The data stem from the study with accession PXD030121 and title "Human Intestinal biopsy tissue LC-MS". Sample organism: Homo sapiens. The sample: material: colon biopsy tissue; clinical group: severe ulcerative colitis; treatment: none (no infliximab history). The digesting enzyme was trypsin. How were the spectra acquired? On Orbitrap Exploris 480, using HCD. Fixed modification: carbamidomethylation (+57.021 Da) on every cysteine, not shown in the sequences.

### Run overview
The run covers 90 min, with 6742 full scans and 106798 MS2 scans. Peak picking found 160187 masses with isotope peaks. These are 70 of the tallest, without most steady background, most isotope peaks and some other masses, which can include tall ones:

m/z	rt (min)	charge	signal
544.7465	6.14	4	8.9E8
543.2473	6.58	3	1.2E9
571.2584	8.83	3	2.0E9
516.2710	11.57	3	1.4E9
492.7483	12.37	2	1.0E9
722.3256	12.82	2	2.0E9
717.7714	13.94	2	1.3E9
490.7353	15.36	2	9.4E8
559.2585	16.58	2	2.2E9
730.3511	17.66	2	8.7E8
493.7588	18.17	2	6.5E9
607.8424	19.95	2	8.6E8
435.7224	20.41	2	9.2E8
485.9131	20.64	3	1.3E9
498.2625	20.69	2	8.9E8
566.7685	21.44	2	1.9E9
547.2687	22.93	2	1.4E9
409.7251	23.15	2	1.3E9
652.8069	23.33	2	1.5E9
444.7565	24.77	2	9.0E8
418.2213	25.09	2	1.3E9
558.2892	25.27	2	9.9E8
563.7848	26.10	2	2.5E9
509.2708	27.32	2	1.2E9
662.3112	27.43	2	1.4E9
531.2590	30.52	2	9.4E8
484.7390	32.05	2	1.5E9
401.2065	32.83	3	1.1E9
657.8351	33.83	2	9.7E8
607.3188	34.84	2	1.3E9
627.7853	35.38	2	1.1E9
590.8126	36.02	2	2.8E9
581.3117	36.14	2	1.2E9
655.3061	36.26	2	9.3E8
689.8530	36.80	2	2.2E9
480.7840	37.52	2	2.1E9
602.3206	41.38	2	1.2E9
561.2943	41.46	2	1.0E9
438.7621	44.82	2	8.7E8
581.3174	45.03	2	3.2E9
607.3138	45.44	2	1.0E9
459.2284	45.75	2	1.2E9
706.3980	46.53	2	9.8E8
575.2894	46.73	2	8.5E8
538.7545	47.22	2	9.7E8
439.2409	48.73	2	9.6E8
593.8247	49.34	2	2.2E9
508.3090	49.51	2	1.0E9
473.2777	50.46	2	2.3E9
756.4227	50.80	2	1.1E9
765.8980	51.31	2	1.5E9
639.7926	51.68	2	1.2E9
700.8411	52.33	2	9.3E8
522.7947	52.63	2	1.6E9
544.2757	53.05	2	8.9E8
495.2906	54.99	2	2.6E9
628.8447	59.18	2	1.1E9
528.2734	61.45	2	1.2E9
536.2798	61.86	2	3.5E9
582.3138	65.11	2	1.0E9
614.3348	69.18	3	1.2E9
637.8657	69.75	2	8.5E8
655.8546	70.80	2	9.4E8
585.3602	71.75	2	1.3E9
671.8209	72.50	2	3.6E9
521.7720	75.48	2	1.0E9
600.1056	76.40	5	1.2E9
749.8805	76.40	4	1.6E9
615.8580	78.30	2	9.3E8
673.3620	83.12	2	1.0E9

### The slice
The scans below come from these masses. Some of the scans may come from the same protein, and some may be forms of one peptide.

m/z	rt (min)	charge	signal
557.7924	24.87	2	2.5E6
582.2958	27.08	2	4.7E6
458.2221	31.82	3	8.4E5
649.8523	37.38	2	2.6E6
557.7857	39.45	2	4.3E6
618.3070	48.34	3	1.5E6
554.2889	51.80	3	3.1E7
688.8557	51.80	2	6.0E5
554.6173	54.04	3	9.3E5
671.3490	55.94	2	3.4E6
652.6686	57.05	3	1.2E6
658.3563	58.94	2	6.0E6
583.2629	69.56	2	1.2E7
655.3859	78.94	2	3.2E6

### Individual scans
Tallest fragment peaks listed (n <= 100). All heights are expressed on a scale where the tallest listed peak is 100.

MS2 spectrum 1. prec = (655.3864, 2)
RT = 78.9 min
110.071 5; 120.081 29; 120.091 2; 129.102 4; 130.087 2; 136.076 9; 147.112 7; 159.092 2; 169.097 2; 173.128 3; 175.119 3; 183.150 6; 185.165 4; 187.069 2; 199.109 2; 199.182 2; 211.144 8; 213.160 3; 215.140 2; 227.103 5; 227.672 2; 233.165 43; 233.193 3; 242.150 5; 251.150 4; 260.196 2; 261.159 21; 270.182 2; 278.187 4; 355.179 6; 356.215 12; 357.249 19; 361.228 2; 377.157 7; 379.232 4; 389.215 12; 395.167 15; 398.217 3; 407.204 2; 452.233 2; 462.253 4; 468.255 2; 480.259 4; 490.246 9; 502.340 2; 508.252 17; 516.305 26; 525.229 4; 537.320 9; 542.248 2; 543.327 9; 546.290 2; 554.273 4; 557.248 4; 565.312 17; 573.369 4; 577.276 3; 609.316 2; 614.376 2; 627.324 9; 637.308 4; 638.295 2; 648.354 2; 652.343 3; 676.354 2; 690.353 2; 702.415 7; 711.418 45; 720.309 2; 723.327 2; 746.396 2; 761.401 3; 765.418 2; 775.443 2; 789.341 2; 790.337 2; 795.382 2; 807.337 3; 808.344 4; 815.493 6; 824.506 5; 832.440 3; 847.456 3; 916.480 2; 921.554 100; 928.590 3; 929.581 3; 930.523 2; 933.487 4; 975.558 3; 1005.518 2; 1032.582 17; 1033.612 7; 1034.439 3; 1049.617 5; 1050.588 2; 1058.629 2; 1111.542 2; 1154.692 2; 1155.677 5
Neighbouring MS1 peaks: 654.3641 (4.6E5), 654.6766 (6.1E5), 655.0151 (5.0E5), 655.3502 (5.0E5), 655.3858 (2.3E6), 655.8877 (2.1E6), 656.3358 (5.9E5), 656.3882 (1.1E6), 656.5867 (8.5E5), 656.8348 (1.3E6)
Putative peptide: FLQPLPAWPIK - high
From: Lysosomal Pro-X carboxypeptidase (PRCP, P42785)
Explained peaks: 120.08 [Imm-F], 129.10 [y1-H2O], 130.09 [y1-NH3], 147.11 [y1], 159.09 [Imm-W], 169.10 [int PA], 183.15 [int PL-CO], 211.14 [int PL], 233.17 [a2], 242.15 [int LQ], 260.20 [y2], 261.16 [b2], 356.22 [y6^2], 357.25 [y3], 361.23 [a3], 379.23 [int PLPA], 389.22 [b3], 468.26 [b4-H2O], 543.33 [y4], 565.31 [int PLPAW], 711.42 [y6], 824.51 [y7], 921.55 [y8], 1032.58 [b9-H2O], 1049.62 [y9], 1050.59 [b9]

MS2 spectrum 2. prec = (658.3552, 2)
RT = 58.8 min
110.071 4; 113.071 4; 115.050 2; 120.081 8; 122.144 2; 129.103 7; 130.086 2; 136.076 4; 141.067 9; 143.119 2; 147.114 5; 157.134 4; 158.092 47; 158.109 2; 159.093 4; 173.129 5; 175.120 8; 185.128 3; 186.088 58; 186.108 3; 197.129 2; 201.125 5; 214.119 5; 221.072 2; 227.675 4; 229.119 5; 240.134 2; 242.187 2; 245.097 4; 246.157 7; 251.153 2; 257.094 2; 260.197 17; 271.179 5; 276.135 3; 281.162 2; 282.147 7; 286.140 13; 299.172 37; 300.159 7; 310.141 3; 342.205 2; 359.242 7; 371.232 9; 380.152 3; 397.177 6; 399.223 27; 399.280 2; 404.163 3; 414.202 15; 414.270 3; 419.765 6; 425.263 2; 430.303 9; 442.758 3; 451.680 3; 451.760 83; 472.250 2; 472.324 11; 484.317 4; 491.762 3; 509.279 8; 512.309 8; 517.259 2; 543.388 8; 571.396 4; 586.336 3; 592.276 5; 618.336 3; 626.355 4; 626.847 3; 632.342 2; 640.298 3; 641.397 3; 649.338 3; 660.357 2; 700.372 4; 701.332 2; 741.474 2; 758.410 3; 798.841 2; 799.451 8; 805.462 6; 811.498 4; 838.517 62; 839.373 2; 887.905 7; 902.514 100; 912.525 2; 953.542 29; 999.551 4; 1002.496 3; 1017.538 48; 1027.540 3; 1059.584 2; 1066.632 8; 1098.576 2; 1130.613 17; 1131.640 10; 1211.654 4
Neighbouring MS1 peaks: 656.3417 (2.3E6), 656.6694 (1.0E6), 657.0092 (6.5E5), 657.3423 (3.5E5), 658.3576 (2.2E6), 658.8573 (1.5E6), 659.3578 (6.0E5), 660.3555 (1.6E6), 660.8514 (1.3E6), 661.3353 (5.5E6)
Putative peptide: NALDPM(+15.99)SVLLAR - high
From: Lysosomal Pro-X carboxypeptidase (PRCP, P42785)
Explained peaks: 157.13 [int AL-CO], 158.09 [a2], 175.12 [y1], 185.13 [int AL], 186.09 [b2], 201.13 [int LD-CO], 229.12 [int LD], 245.10 [int PM(+15.99)], 246.16 [y2], 271.18 [a3], 281.16 [b3-H2O], 282.15 [b3-NH3], 299.17 [b3], 359.24 [y3], 397.18 [b4-NH3], 414.20 [b4], 419.77 [y8-CH4SO^2], 442.76 [y8-H2O^2], 451.76 [y8^2], 472.32 [y4], 509.28 [y9^2], 571.40 [y5], 626.36 [precursor-CH4SO^2], 641.40 [y6-NH3], 805.46 [y7], 838.52 [y8-CH4SO], 902.51 [y8], 953.54 [y9-CH4SO], 1017.54 [y9], 1066.63 [y10-CH4SO], 1130.61 [y10]

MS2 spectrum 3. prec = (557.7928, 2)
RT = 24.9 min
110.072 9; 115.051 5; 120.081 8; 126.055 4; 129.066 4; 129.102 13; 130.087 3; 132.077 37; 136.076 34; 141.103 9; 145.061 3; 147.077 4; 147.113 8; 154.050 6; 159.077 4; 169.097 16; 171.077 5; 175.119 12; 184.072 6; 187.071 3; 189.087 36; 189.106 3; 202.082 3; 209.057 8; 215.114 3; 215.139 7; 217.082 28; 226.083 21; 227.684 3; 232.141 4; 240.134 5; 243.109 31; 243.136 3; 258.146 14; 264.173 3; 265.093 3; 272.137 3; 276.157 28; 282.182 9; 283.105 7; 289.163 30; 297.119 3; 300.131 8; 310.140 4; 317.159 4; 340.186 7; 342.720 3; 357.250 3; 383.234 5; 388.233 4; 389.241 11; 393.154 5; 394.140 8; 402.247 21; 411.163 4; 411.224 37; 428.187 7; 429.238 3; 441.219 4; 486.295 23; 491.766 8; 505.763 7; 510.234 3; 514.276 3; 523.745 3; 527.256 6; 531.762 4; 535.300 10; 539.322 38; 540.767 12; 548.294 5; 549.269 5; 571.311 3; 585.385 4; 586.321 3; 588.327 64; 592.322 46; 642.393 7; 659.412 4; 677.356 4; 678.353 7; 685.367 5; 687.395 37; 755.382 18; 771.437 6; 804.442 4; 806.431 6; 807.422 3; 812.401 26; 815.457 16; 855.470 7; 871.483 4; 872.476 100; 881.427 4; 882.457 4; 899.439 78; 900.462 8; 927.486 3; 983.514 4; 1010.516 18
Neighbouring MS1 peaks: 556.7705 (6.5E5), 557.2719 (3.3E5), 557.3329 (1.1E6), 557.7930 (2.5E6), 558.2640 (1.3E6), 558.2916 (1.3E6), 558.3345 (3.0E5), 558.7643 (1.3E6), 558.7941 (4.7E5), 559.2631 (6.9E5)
Putative peptide: NQGQVWIGGR - high
From: Bone marrow proteoglycan (PRG2, P13727)
Explained peaks: 175.12 [y1], 215.11 [a2], 226.08 [b2-NH3], 232.14 [y2], 243.11 [b2], 272.14 [a3], 283.11 [b3-NH3], 289.16 [y3], 300.13 [b3], 402.25 [y4], 411.16 [b4-NH3], 428.19 [b4], 510.23 [b5-NH3], 527.26 [b5], 588.33 [y5], 687.40 [y6], 815.46 [y7], 872.48 [y8], 983.51 [y9-NH3]

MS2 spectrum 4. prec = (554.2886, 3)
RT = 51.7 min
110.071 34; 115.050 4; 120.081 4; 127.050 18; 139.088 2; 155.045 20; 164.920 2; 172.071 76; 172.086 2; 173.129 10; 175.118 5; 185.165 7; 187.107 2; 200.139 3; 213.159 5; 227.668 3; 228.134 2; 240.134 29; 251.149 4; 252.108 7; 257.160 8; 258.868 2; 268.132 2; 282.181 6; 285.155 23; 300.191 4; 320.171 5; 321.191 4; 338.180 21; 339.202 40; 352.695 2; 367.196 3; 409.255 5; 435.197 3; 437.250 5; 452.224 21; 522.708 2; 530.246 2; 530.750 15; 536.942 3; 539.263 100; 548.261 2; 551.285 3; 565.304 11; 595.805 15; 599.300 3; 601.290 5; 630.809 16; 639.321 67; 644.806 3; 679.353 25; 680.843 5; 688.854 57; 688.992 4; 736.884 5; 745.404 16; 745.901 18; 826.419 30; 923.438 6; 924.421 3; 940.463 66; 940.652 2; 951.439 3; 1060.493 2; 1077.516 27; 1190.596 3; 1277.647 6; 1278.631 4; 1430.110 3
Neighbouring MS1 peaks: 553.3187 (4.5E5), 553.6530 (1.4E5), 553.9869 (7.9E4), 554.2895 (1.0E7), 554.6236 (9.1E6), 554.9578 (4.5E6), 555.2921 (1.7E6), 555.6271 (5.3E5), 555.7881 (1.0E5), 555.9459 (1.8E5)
Putative peptide: GNLVSIHNFNINYR - high
From: Bone marrow proteoglycan (PRG2, P13727)
Explained peaks: 110.07 [Imm-H], 120.08 [Imm-F], 155.05 [b2-NH3], 172.07 [b2], 175.12 [y1], 185.17 [int LV-CO], 187.11 [int VS], 200.14 [int NL-CO], 213.16 [int LV], 228.13 [int NL], 251.15 [int IH], 252.11 [int HN], 257.16 [a3], 268.13 [b3-NH3], 282.18 [int LVS-H2O], 285.16 [b3], 300.19 [int LVS], 320.17 [y2-H2O], 338.18 [y2], 367.20 [b4-NH3], 435.20 [y3-NH3], 437.25 [int VSIH], 452.22 [y3], 530.75 [y8-NH3^2], 539.26 [y8^2], 565.30 [y4], 595.81 [y9^2], 630.81 [y10-NH3^2], 639.32 [y10^2], 679.35 [y5], 688.85 [y11^2], 736.88 [y12-NH3^2], 745.40 [y12^2], 745.90 [y12^2 M+1], 826.42 [y6], 923.44 [y7-NH3], 940.46 [y7], 1060.49 [y8-NH3], 1077.52 [y8], 1190.60 [y9], 1277.65 [y10]

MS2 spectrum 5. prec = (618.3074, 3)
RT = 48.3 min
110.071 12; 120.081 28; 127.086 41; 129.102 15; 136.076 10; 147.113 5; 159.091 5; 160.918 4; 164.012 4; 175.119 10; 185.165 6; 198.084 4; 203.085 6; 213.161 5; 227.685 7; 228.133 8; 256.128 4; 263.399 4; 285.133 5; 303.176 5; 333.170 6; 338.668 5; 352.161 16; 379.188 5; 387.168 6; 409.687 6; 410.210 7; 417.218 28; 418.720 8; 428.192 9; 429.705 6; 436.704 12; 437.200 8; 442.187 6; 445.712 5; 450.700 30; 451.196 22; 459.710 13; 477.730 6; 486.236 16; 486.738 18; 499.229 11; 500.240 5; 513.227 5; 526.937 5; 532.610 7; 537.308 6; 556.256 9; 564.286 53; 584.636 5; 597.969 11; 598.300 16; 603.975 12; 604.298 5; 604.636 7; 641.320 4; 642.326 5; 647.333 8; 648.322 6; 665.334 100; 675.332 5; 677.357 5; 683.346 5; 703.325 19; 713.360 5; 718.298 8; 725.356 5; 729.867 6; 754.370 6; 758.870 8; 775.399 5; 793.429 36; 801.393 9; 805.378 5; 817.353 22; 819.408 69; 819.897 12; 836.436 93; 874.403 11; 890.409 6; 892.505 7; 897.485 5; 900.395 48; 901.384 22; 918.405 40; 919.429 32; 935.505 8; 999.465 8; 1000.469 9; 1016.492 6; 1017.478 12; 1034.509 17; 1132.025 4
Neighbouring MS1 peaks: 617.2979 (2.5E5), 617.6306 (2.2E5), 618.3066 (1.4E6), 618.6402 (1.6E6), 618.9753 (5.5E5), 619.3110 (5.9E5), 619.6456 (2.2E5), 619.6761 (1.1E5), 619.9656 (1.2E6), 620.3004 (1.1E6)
Putative peptide: VDHFGFNTVK(+43.01)TFNQR - fairly high
From: Lysosomal Pro-X carboxypeptidase (PRCP, P42785)
Explained peaks: 110.07 [Imm-H], 120.08 [Imm-F], 175.12 [y1], 285.13 [int HF], 303.18 [y2], 333.17 [y5^2], 352.16 [b3], 410.21 [y6-NH3^2], 417.22 [y3], 418.72 [y6^2], 450.70 [b8-H2O^2], 451.20 [b8-NH3^2], 459.71 [b8^2], 499.23 [b4], 500.24 [b9-H2O^2], 556.26 [b5], 564.29 [y4], 647.33 [y5-H2O], 665.33 [y5], 703.33 [b6], 817.35 [b7], 819.41 [y6-NH3], 819.90 [y13^2], 836.44 [y6], 890.41 [a8], 900.40 [b8-H2O], 901.38 [b8-NH3], 918.41 [b8], 935.51 [y7], 999.47 [b9-H2O], 1000.47 [b9-H2O M+1], 1017.48 [b9]

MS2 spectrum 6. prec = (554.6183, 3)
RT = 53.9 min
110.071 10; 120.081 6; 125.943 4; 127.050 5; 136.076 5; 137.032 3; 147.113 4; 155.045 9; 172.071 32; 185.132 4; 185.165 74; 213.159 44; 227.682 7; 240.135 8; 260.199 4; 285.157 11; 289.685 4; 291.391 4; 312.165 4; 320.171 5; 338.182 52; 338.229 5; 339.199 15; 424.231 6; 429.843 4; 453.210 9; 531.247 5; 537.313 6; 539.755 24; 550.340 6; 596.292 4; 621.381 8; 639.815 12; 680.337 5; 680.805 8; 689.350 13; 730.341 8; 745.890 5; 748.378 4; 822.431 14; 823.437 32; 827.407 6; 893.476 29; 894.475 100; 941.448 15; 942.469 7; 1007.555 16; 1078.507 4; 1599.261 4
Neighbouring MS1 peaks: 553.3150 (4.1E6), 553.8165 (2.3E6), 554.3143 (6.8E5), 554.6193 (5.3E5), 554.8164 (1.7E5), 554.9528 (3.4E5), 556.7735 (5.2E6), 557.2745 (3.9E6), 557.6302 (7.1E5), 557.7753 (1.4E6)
Compared with scan 4, this peptide measures about 0.99 Da heavier. The peaks in common include scan 4's b2, b3 and y2. Moved by the same mass: scan 4's y3 to 453.21, y5 to 680.34, y6 to 827.41, y7 to 941.45, y8 to 1078.51.
Putative peptide: GNLVSIHNFNIN(+0.98)YR - high
From: Bone marrow proteoglycan (PRG2, P13727)
Explained peaks: 110.07 [Imm-H], 120.08 [Imm-F], 136.08 [Imm-Y], 155.05 [b2-NH3], 172.07 [b2], 285.16 [b3], 320.17 [y2-H2O], 338.18 [y2], 453.21 [y3], 531.25 [y8-NH3^2], 539.76 [y8^2], 596.29 [y9^2], 639.82 [y10^2], 680.34 [y5], 689.35 [y11^2], 745.89 [y12^2], 827.41 [y6], 941.45 [y7], 1078.51 [y8]

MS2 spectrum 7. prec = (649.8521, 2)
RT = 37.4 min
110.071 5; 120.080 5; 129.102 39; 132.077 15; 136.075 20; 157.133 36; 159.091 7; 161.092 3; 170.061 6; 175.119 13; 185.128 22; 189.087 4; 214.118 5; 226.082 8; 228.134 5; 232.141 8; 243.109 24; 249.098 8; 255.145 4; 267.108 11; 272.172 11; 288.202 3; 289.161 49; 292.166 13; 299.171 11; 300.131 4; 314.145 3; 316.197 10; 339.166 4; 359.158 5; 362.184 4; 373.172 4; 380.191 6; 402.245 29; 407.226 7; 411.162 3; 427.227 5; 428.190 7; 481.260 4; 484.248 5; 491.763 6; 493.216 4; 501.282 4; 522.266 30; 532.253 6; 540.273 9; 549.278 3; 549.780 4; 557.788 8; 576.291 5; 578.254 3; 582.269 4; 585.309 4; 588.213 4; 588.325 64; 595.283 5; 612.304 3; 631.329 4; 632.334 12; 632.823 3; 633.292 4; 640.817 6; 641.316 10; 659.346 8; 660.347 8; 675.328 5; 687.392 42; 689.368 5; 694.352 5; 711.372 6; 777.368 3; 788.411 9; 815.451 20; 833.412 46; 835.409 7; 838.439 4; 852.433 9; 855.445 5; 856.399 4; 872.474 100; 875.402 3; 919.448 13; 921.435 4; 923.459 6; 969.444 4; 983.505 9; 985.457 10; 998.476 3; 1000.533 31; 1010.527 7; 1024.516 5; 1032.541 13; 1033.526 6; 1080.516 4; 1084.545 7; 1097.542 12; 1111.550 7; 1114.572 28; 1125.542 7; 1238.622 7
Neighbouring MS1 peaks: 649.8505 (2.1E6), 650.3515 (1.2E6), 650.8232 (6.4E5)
Against scan 3, this peptide measures about 184.12 Da heavier. Shared peaks include scan 3's y1, y2, y3, y4, y5, y6, y7 and y8. Shifted by that mass: that scan's b2 to 427.23 (b4 here), b3 to 484.25 (b5 here), b4 to 612.30 (b6 here), b5 to 711.37 (b7 here).
Putative peptide: ALNQGQVWIGGR - high
From: Bone marrow proteoglycan (PRG2, P13727)
Explained peaks: 157.13 [a2], 159.09 [Imm-W], 175.12 [y1], 185.13 [b2], 228.13 [int LN], 232.14 [y2], 243.11 [int NQ], 289.16 [y3], 299.17 [b3], 300.13 [int NQG], 314.15 [int QGQ], 402.25 [y4], 427.23 [b4], 428.19 [int NQGQ], 484.25 [b5], 549.28 [y10-NH3^2], 549.78 [y10-NH3^2 M+1], 557.79 [y10^2], 588.33 [y5], 595.28 [b6-NH3], 612.30 [b6], 687.39 [y6], 694.35 [b7-NH3], 711.37 [b7], 815.45 [y7], 855.45 [y8-NH3], 872.47 [y8], 983.51 [y9-NH3], 1000.53 [y9], 1010.53 [b9], 1097.54 [y10-NH3], 1114.57 [y10]

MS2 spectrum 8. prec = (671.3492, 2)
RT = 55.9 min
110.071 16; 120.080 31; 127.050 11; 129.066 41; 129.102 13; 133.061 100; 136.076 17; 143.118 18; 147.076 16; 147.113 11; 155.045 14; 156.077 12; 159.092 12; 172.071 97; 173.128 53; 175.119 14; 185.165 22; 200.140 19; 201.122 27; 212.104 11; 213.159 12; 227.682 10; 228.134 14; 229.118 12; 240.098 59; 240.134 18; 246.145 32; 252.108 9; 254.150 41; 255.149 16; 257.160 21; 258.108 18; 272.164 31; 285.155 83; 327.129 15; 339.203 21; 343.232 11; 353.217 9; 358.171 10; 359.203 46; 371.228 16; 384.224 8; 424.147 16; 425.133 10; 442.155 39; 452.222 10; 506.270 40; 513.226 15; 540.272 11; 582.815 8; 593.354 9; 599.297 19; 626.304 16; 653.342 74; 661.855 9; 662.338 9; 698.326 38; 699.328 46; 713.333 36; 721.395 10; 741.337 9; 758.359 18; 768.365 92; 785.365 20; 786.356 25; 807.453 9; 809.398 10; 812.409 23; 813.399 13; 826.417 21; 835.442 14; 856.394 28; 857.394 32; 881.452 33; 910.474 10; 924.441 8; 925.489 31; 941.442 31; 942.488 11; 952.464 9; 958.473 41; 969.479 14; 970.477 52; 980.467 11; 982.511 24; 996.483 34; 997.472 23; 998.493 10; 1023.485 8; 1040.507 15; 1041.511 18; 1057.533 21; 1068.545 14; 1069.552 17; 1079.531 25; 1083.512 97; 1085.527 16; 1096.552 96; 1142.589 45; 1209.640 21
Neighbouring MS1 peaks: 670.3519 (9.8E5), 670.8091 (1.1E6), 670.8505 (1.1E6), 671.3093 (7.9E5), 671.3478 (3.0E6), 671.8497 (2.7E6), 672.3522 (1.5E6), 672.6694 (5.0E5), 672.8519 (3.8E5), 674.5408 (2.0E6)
Against scan 4, this peptide measures about 319.16 Da lighter. Shared peaks include scan 4's b2 and b3. Moved by the same mass: scan 4's y3 to 133.06 (y1 here), y4 to 246.15 (y2 here), y8 to 758.36 (y6 here), y10 to 958.47 (y8 here).
Putative peptide: GNLVSIHNFNIN - high
From: Bone marrow proteoglycan (PRG2, P13727)
Explained peaks: 110.07 [Imm-H], 120.08 [Imm-F], 133.06 [y1], 155.05 [b2-NH3], 172.07 [b2], 228.13 [y2-H2O], 229.12 [y2-NH3], 246.15 [y2], 257.16 [a3], 285.16 [b3], 384.22 [b4], 452.22 [int SIHN], 662.34 [precursor-H2O^2], 721.40 [b7], 741.34 [y6-NH3], 758.36 [y6], 835.44 [b8], 941.44 [y8-NH3], 958.47 [y8], 982.51 [b9], 1040.51 [y9-NH3], 1041.51 [y9-NH3 M+1], 1057.53 [y9], 1079.53 [b10-NH3], 1096.55 [b10], 1209.64 [b11]

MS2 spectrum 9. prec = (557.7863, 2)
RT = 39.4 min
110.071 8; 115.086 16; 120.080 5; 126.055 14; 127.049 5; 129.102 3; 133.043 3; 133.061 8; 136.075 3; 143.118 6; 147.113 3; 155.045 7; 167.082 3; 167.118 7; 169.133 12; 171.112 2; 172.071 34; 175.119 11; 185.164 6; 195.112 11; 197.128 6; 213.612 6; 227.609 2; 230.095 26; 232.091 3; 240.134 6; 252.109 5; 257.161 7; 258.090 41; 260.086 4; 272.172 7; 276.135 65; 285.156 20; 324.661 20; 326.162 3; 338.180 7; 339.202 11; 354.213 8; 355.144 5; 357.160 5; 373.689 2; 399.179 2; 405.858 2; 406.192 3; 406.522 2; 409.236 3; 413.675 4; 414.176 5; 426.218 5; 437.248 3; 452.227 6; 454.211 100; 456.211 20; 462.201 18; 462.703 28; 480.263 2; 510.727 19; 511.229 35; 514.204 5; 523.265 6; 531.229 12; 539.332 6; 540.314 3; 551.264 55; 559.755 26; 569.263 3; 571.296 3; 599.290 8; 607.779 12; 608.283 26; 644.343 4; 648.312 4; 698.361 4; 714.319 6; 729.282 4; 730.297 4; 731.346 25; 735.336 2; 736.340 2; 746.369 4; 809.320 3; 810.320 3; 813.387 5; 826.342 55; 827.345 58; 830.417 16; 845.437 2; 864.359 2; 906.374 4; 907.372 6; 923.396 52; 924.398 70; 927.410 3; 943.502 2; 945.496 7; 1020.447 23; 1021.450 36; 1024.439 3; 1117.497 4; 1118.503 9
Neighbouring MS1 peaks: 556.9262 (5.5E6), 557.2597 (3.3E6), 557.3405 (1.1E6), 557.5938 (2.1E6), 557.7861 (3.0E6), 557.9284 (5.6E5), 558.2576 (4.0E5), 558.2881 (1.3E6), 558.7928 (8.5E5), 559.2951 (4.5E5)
Compared with scan 8, this peptide measures about 227.13 Da lighter. The peaks in common include scan 8's b2, b3 and y1. Shifted by that mass: scan 8's y6 to 531.23 (y4 here), y8 to 731.35 (y6 here), y9 to 830.42 (y7 here).
Putative peptide: GNLVSIHNFN - medium
From: Bone marrow proteoglycan (PRG2, P13727), if the peptide is right
Explained peaks: 110.07 [Imm-H], 120.08 [Imm-F], 133.06 [y1], 155.05 [b2-NH3], 172.07 [b2], 257.16 [a3], 285.16 [b3], 514.20 [y4-NH3], 531.23 [y4], 714.32 [y6-NH3], 731.35 [y6], 813.39 [y7-NH3], 830.42 [y7], 943.50 [y8]

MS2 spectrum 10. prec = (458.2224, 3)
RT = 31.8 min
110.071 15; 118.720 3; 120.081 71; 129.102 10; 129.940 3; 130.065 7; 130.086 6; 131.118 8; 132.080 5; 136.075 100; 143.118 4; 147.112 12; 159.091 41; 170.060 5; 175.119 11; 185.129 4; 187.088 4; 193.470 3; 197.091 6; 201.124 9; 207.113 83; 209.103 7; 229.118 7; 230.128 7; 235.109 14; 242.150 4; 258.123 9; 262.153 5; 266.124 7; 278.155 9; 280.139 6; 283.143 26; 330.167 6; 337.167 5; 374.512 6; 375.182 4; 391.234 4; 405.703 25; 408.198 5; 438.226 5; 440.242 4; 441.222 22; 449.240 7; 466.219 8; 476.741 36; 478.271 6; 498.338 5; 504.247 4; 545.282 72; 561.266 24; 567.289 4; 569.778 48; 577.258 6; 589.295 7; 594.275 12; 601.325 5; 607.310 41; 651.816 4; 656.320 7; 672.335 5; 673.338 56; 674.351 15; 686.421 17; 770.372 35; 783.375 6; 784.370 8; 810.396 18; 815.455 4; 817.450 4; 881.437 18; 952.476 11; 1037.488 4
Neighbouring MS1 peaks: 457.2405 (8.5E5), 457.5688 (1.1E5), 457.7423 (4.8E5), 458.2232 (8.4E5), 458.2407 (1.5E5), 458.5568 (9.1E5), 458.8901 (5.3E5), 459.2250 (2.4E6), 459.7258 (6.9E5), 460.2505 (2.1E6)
Putative peptide: AYWAAHQPWSR - high
From: Bone marrow proteoglycan (PRG2, P13727)
Explained peaks: 110.07 [Imm-H], 136.08 [Imm-Y], 159.09 [Imm-W], 175.12 [y1], 207.11 [a2], 209.10 [int AH], 230.13 [int WA-CO], 235.11 [b2], 258.12 [int WA], 262.15 [y2], 266.12 [int HQ], 280.14 [int AAH], 405.70 [y6^2], 408.20 [int AAHQ], 441.22 [y7^2], 466.22 [int WAAH], 476.74 [y8^2], 545.28 [y4], 561.27 [y9-NH3^2], 569.78 [y9^2], 656.32 [y5-NH3], 673.34 [y5], 810.40 [y6], 881.44 [y7], 952.48 [y8]

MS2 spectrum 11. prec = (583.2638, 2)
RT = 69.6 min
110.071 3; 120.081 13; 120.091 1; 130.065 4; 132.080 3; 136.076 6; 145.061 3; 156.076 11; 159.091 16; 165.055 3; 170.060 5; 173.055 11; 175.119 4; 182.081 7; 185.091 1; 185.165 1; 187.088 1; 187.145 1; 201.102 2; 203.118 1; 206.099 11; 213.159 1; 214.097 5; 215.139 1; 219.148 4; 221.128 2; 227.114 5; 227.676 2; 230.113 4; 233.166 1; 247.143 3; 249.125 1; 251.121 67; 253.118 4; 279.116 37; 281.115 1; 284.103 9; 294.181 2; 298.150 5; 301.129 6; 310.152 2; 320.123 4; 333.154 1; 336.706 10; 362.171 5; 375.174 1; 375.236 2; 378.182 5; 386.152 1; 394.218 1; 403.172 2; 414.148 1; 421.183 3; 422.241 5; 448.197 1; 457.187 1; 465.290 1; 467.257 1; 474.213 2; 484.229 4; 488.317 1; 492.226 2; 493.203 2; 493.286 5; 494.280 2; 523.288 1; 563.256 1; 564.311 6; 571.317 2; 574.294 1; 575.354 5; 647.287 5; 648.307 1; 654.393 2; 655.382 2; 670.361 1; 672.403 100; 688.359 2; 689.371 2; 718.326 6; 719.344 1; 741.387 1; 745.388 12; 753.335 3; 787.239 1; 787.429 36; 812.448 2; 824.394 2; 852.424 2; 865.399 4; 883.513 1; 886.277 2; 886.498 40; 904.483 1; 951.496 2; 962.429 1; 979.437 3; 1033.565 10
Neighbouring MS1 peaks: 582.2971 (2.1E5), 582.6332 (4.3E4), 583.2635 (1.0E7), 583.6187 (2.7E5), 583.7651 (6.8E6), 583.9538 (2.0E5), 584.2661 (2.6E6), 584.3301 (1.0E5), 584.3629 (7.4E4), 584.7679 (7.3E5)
Putative peptide: WNFAYWAAH - high
From: Bone marrow proteoglycan (PRG2, P13727)
Explained peaks: 110.07 [Imm-H], 120.08 [Imm-F], 136.08 [Imm-Y], 156.08 [y1], 159.09 [Imm-W], 227.11 [y2], 284.10 [b2-NH3], 298.15 [y3], 301.13 [b2], 448.20 [b3], 484.23 [y4], 647.29 [y5], 718.33 [y6], 865.40 [y7], 979.44 [y8]

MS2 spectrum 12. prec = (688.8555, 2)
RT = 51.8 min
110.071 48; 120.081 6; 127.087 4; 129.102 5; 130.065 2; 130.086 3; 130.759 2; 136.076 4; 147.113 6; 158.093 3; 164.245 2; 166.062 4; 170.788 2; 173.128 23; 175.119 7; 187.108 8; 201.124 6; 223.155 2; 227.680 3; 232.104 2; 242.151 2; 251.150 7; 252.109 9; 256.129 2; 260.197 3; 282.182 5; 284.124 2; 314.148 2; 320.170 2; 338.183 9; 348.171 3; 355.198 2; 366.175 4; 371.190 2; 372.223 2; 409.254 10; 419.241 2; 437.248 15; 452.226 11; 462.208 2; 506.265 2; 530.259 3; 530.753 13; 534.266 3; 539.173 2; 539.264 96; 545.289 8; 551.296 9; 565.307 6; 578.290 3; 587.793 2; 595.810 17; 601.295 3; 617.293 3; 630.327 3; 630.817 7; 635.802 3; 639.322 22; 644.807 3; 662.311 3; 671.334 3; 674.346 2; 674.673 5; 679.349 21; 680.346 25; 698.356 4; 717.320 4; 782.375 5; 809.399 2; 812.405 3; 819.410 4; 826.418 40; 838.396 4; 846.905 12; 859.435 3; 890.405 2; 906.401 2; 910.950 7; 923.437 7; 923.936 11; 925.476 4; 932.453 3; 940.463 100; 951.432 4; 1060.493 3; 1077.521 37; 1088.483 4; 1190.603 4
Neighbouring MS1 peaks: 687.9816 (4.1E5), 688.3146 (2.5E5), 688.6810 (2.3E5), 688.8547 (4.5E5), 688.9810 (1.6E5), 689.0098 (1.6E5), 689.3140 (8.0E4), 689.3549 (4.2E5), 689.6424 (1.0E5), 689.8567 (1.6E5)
Relative to scan 4, the neutral mass is about 284.15 Da lighter. The two peak together, so the shorter may have broken off the longer in the ion source. Recurring here: that scan's y5, y6, y7, y8, y8^2, y9, y9^2 and y10^2.
Putative peptide: VSIHNFNINYR - high
From: Bone marrow proteoglycan (PRG2, P13727)
Explained peaks: 110.07 [Imm-H], 120.08 [Imm-F], 136.08 [Imm-Y], 158.09 [y1-NH3], 173.13 [int SI-CO], 175.12 [y1], 187.11 [b2], 201.12 [int SI], 223.16 [int IH-CO], 251.15 [int IH], 252.11 [int HN], 282.18 [b3-H2O], 320.17 [y2-H2O], 338.18 [y2], 409.25 [a4], 419.24 [b4-H2O], 437.25 [b4], 452.23 [y3], 530.75 [y8-NH3^2], 534.27 [b5-NH3], 539.26 [y8^2], 551.30 [b5], 565.31 [y4], 595.81 [y9^2], 630.82 [y10-NH3^2], 639.32 [y10^2], 679.35 [y5], 680.35 [precursor-NH3^2], 698.36 [b6], 809.40 [y6-NH3], 812.41 [b7], 826.42 [y6], 923.44 [y7-NH3], 925.48 [b8], 940.46 [y7], 1060.49 [y8-NH3], 1077.52 [y8], 1190.60 [y9]

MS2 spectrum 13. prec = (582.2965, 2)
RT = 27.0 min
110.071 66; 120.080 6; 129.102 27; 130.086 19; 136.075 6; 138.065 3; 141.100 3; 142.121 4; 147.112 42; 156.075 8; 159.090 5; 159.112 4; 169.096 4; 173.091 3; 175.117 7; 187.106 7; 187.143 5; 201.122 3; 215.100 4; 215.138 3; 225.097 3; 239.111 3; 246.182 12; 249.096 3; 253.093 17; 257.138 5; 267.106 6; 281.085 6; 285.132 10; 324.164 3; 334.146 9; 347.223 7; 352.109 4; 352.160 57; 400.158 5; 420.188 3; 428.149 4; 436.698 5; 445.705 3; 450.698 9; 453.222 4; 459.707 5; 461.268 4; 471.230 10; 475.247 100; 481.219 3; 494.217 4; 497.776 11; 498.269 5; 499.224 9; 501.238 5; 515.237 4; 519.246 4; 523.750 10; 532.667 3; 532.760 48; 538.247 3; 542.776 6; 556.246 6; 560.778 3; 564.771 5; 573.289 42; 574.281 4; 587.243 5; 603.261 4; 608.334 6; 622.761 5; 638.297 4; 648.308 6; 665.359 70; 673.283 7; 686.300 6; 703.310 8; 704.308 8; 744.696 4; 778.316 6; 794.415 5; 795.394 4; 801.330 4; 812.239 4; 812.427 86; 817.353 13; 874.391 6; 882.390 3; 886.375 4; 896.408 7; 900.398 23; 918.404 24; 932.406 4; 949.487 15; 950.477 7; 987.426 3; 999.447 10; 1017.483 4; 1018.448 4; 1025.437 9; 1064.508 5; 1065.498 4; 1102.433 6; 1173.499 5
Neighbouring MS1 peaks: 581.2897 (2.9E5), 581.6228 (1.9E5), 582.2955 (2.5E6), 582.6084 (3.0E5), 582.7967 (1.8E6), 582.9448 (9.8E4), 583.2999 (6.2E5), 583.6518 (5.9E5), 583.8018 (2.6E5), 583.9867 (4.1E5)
Compared with scan 5, this peptide measures about 689.32 Da lighter. The peaks in common include scan 5's b3, b4, b5, b6, b7, b8, b8^2 and b9. Shifted by that mass, divided by the ion's charge: scan 5's y6 to 147.11 (y1 here), y7 to 246.18 (y2 here), y13^2 to 475.25 (y8^2 here).
Putative peptide: VDHFGFNTVK - high
From: Lysosomal Pro-X carboxypeptidase (PRCP, P42785)
Explained peaks: 110.07 [Imm-H], 120.08 [Imm-F], 129.10 [y1-H2O], 130.09 [y1-NH3], 147.11 [y1], 187.11 [a2], 201.12 [int TV], 215.10 [b2], 225.10 [int DH-CO], 246.18 [y2], 253.09 [int DH], 257.14 [int HF-CO], 285.13 [int HF], 324.16 [a3], 334.15 [b3-H2O], 347.22 [y3], 352.16 [b3], 400.16 [int DHF], 420.19 [int GFNT], 450.70 [b8-H2O^2], 459.71 [b8^2], 461.27 [y4], 471.23 [a4], 475.25 [y8^2], 481.22 [b4-H2O], 499.22 [b4], 523.75 [y9-H2O^2], 532.76 [y9^2], 538.25 [b5-H2O], 556.25 [b5], 573.29 [precursor-H2O^2], 608.33 [y5], 665.36 [y6], 703.31 [b6], 794.42 [y7-H2O], 795.39 [y7-NH3], 812.43 [y7], 817.35 [b7], 900.40 [b8-H2O], 918.40 [b8], 949.49 [y8], 999.45 [b9-H2O], 1017.48 [b9], 1064.51 [y9]

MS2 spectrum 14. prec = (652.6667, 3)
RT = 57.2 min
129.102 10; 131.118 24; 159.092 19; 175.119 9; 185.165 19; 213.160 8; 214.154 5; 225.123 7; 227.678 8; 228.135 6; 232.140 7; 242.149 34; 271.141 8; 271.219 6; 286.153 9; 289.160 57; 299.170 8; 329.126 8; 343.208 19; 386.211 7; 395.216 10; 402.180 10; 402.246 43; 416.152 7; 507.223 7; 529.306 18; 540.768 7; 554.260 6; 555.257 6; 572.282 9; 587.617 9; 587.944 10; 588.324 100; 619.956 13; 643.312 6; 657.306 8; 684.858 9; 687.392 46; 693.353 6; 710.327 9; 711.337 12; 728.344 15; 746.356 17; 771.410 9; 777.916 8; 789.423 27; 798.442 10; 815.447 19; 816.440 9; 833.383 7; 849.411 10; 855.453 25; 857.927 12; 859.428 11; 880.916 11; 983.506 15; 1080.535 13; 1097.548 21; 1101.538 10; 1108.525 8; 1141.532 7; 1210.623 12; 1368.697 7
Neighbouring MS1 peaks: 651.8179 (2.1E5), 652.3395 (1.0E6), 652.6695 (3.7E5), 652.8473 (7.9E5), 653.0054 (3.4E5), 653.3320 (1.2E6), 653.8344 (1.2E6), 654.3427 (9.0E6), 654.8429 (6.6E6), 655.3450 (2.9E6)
Putative peptide: IQCSVSALNQGQ(-17.03)VWIGGR - low; alternatively IQCSVSALNQ(-17.03)GQVWIGGR - very low; alternatively IQCSVSALN(-17.03)QGQVWIGGR - very low
From: Bone marrow proteoglycan (PRG2, P13727), if the peptide is right
Explained peaks for the leading candidate: 159.09 [Imm-W], 175.12 [y1], 214.15 [a2], 225.12 [b2-NH3], 228.14 [int LN], 232.14 [y2], 242.15 [b2], 286.15 [y5-NH3^2], 289.16 [y3], 299.17 [int ALN], 402.18 [b3], 402.25 [y4], 540.77 [y10-NH3^2], 572.28 [y16^3], 588.32 [y5], 657.31 [b6-H2O], 684.86 [y13^2], 687.39 [y6], 728.34 [b7-H2O], 746.36 [b7], 777.92 [y15^2], 849.41 [y16-NH3^2], 855.45 [y8], 857.93 [y16^2], 859.43 [b8], 983.51 [y9], 1080.54 [y10-NH3], 1097.55 [y10], 1101.54 [b10], 1141.53 [b11-NH3], 1210.62 [y11], 1368.70 [y13]

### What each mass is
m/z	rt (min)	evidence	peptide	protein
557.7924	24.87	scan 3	NQGQVWIGGR	PRG2
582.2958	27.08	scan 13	VDHFGFNTVK	PRCP
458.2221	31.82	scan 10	AYWAAHQPWSR	PRG2
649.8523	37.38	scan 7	ALNQGQVWIGGR	PRG2
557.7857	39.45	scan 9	GNLVSIHNFN (uncertain)	PRG2, if the peptide is right
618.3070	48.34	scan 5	VDHFGFNTVK(+43.01)TFNQR	PRCP
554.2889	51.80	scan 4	GNLVSIHNFNINYR	PRG2
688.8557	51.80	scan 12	VSIHNFNINYR	PRG2
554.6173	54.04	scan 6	GNLVSIHNFNIN(+0.98)YR	PRG2
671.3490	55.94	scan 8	GNLVSIHNFNIN	PRG2
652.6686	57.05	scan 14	IQCSVSALNQGQ(-17.03)VWIGGR (only a guess)	PRG2, if the peptide is right
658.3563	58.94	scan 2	NALDPM(+15.99)SVLLAR	PRCP
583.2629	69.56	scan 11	WNFAYWAAH	PRG2
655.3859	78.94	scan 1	FLQPLPAWPIK	PRCP

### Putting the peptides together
- Scans 1, 2, 5 and 13: 4 peptides of Lysosomal Pro-X carboxypeptidase (PRCP, P42785). These scans cover residues 57-71, 297-307 and 463-474 of its 496 residues.
- Scans 3, 4, 6, 7, 8, 10, 11 and 12: 7 peptides of Bone marrow proteoglycan (PRG2, P13727). These scans cover residues 131-144, 151-162 and 180-193 of its 222 residues. Scans 9 and 14 may belong here too.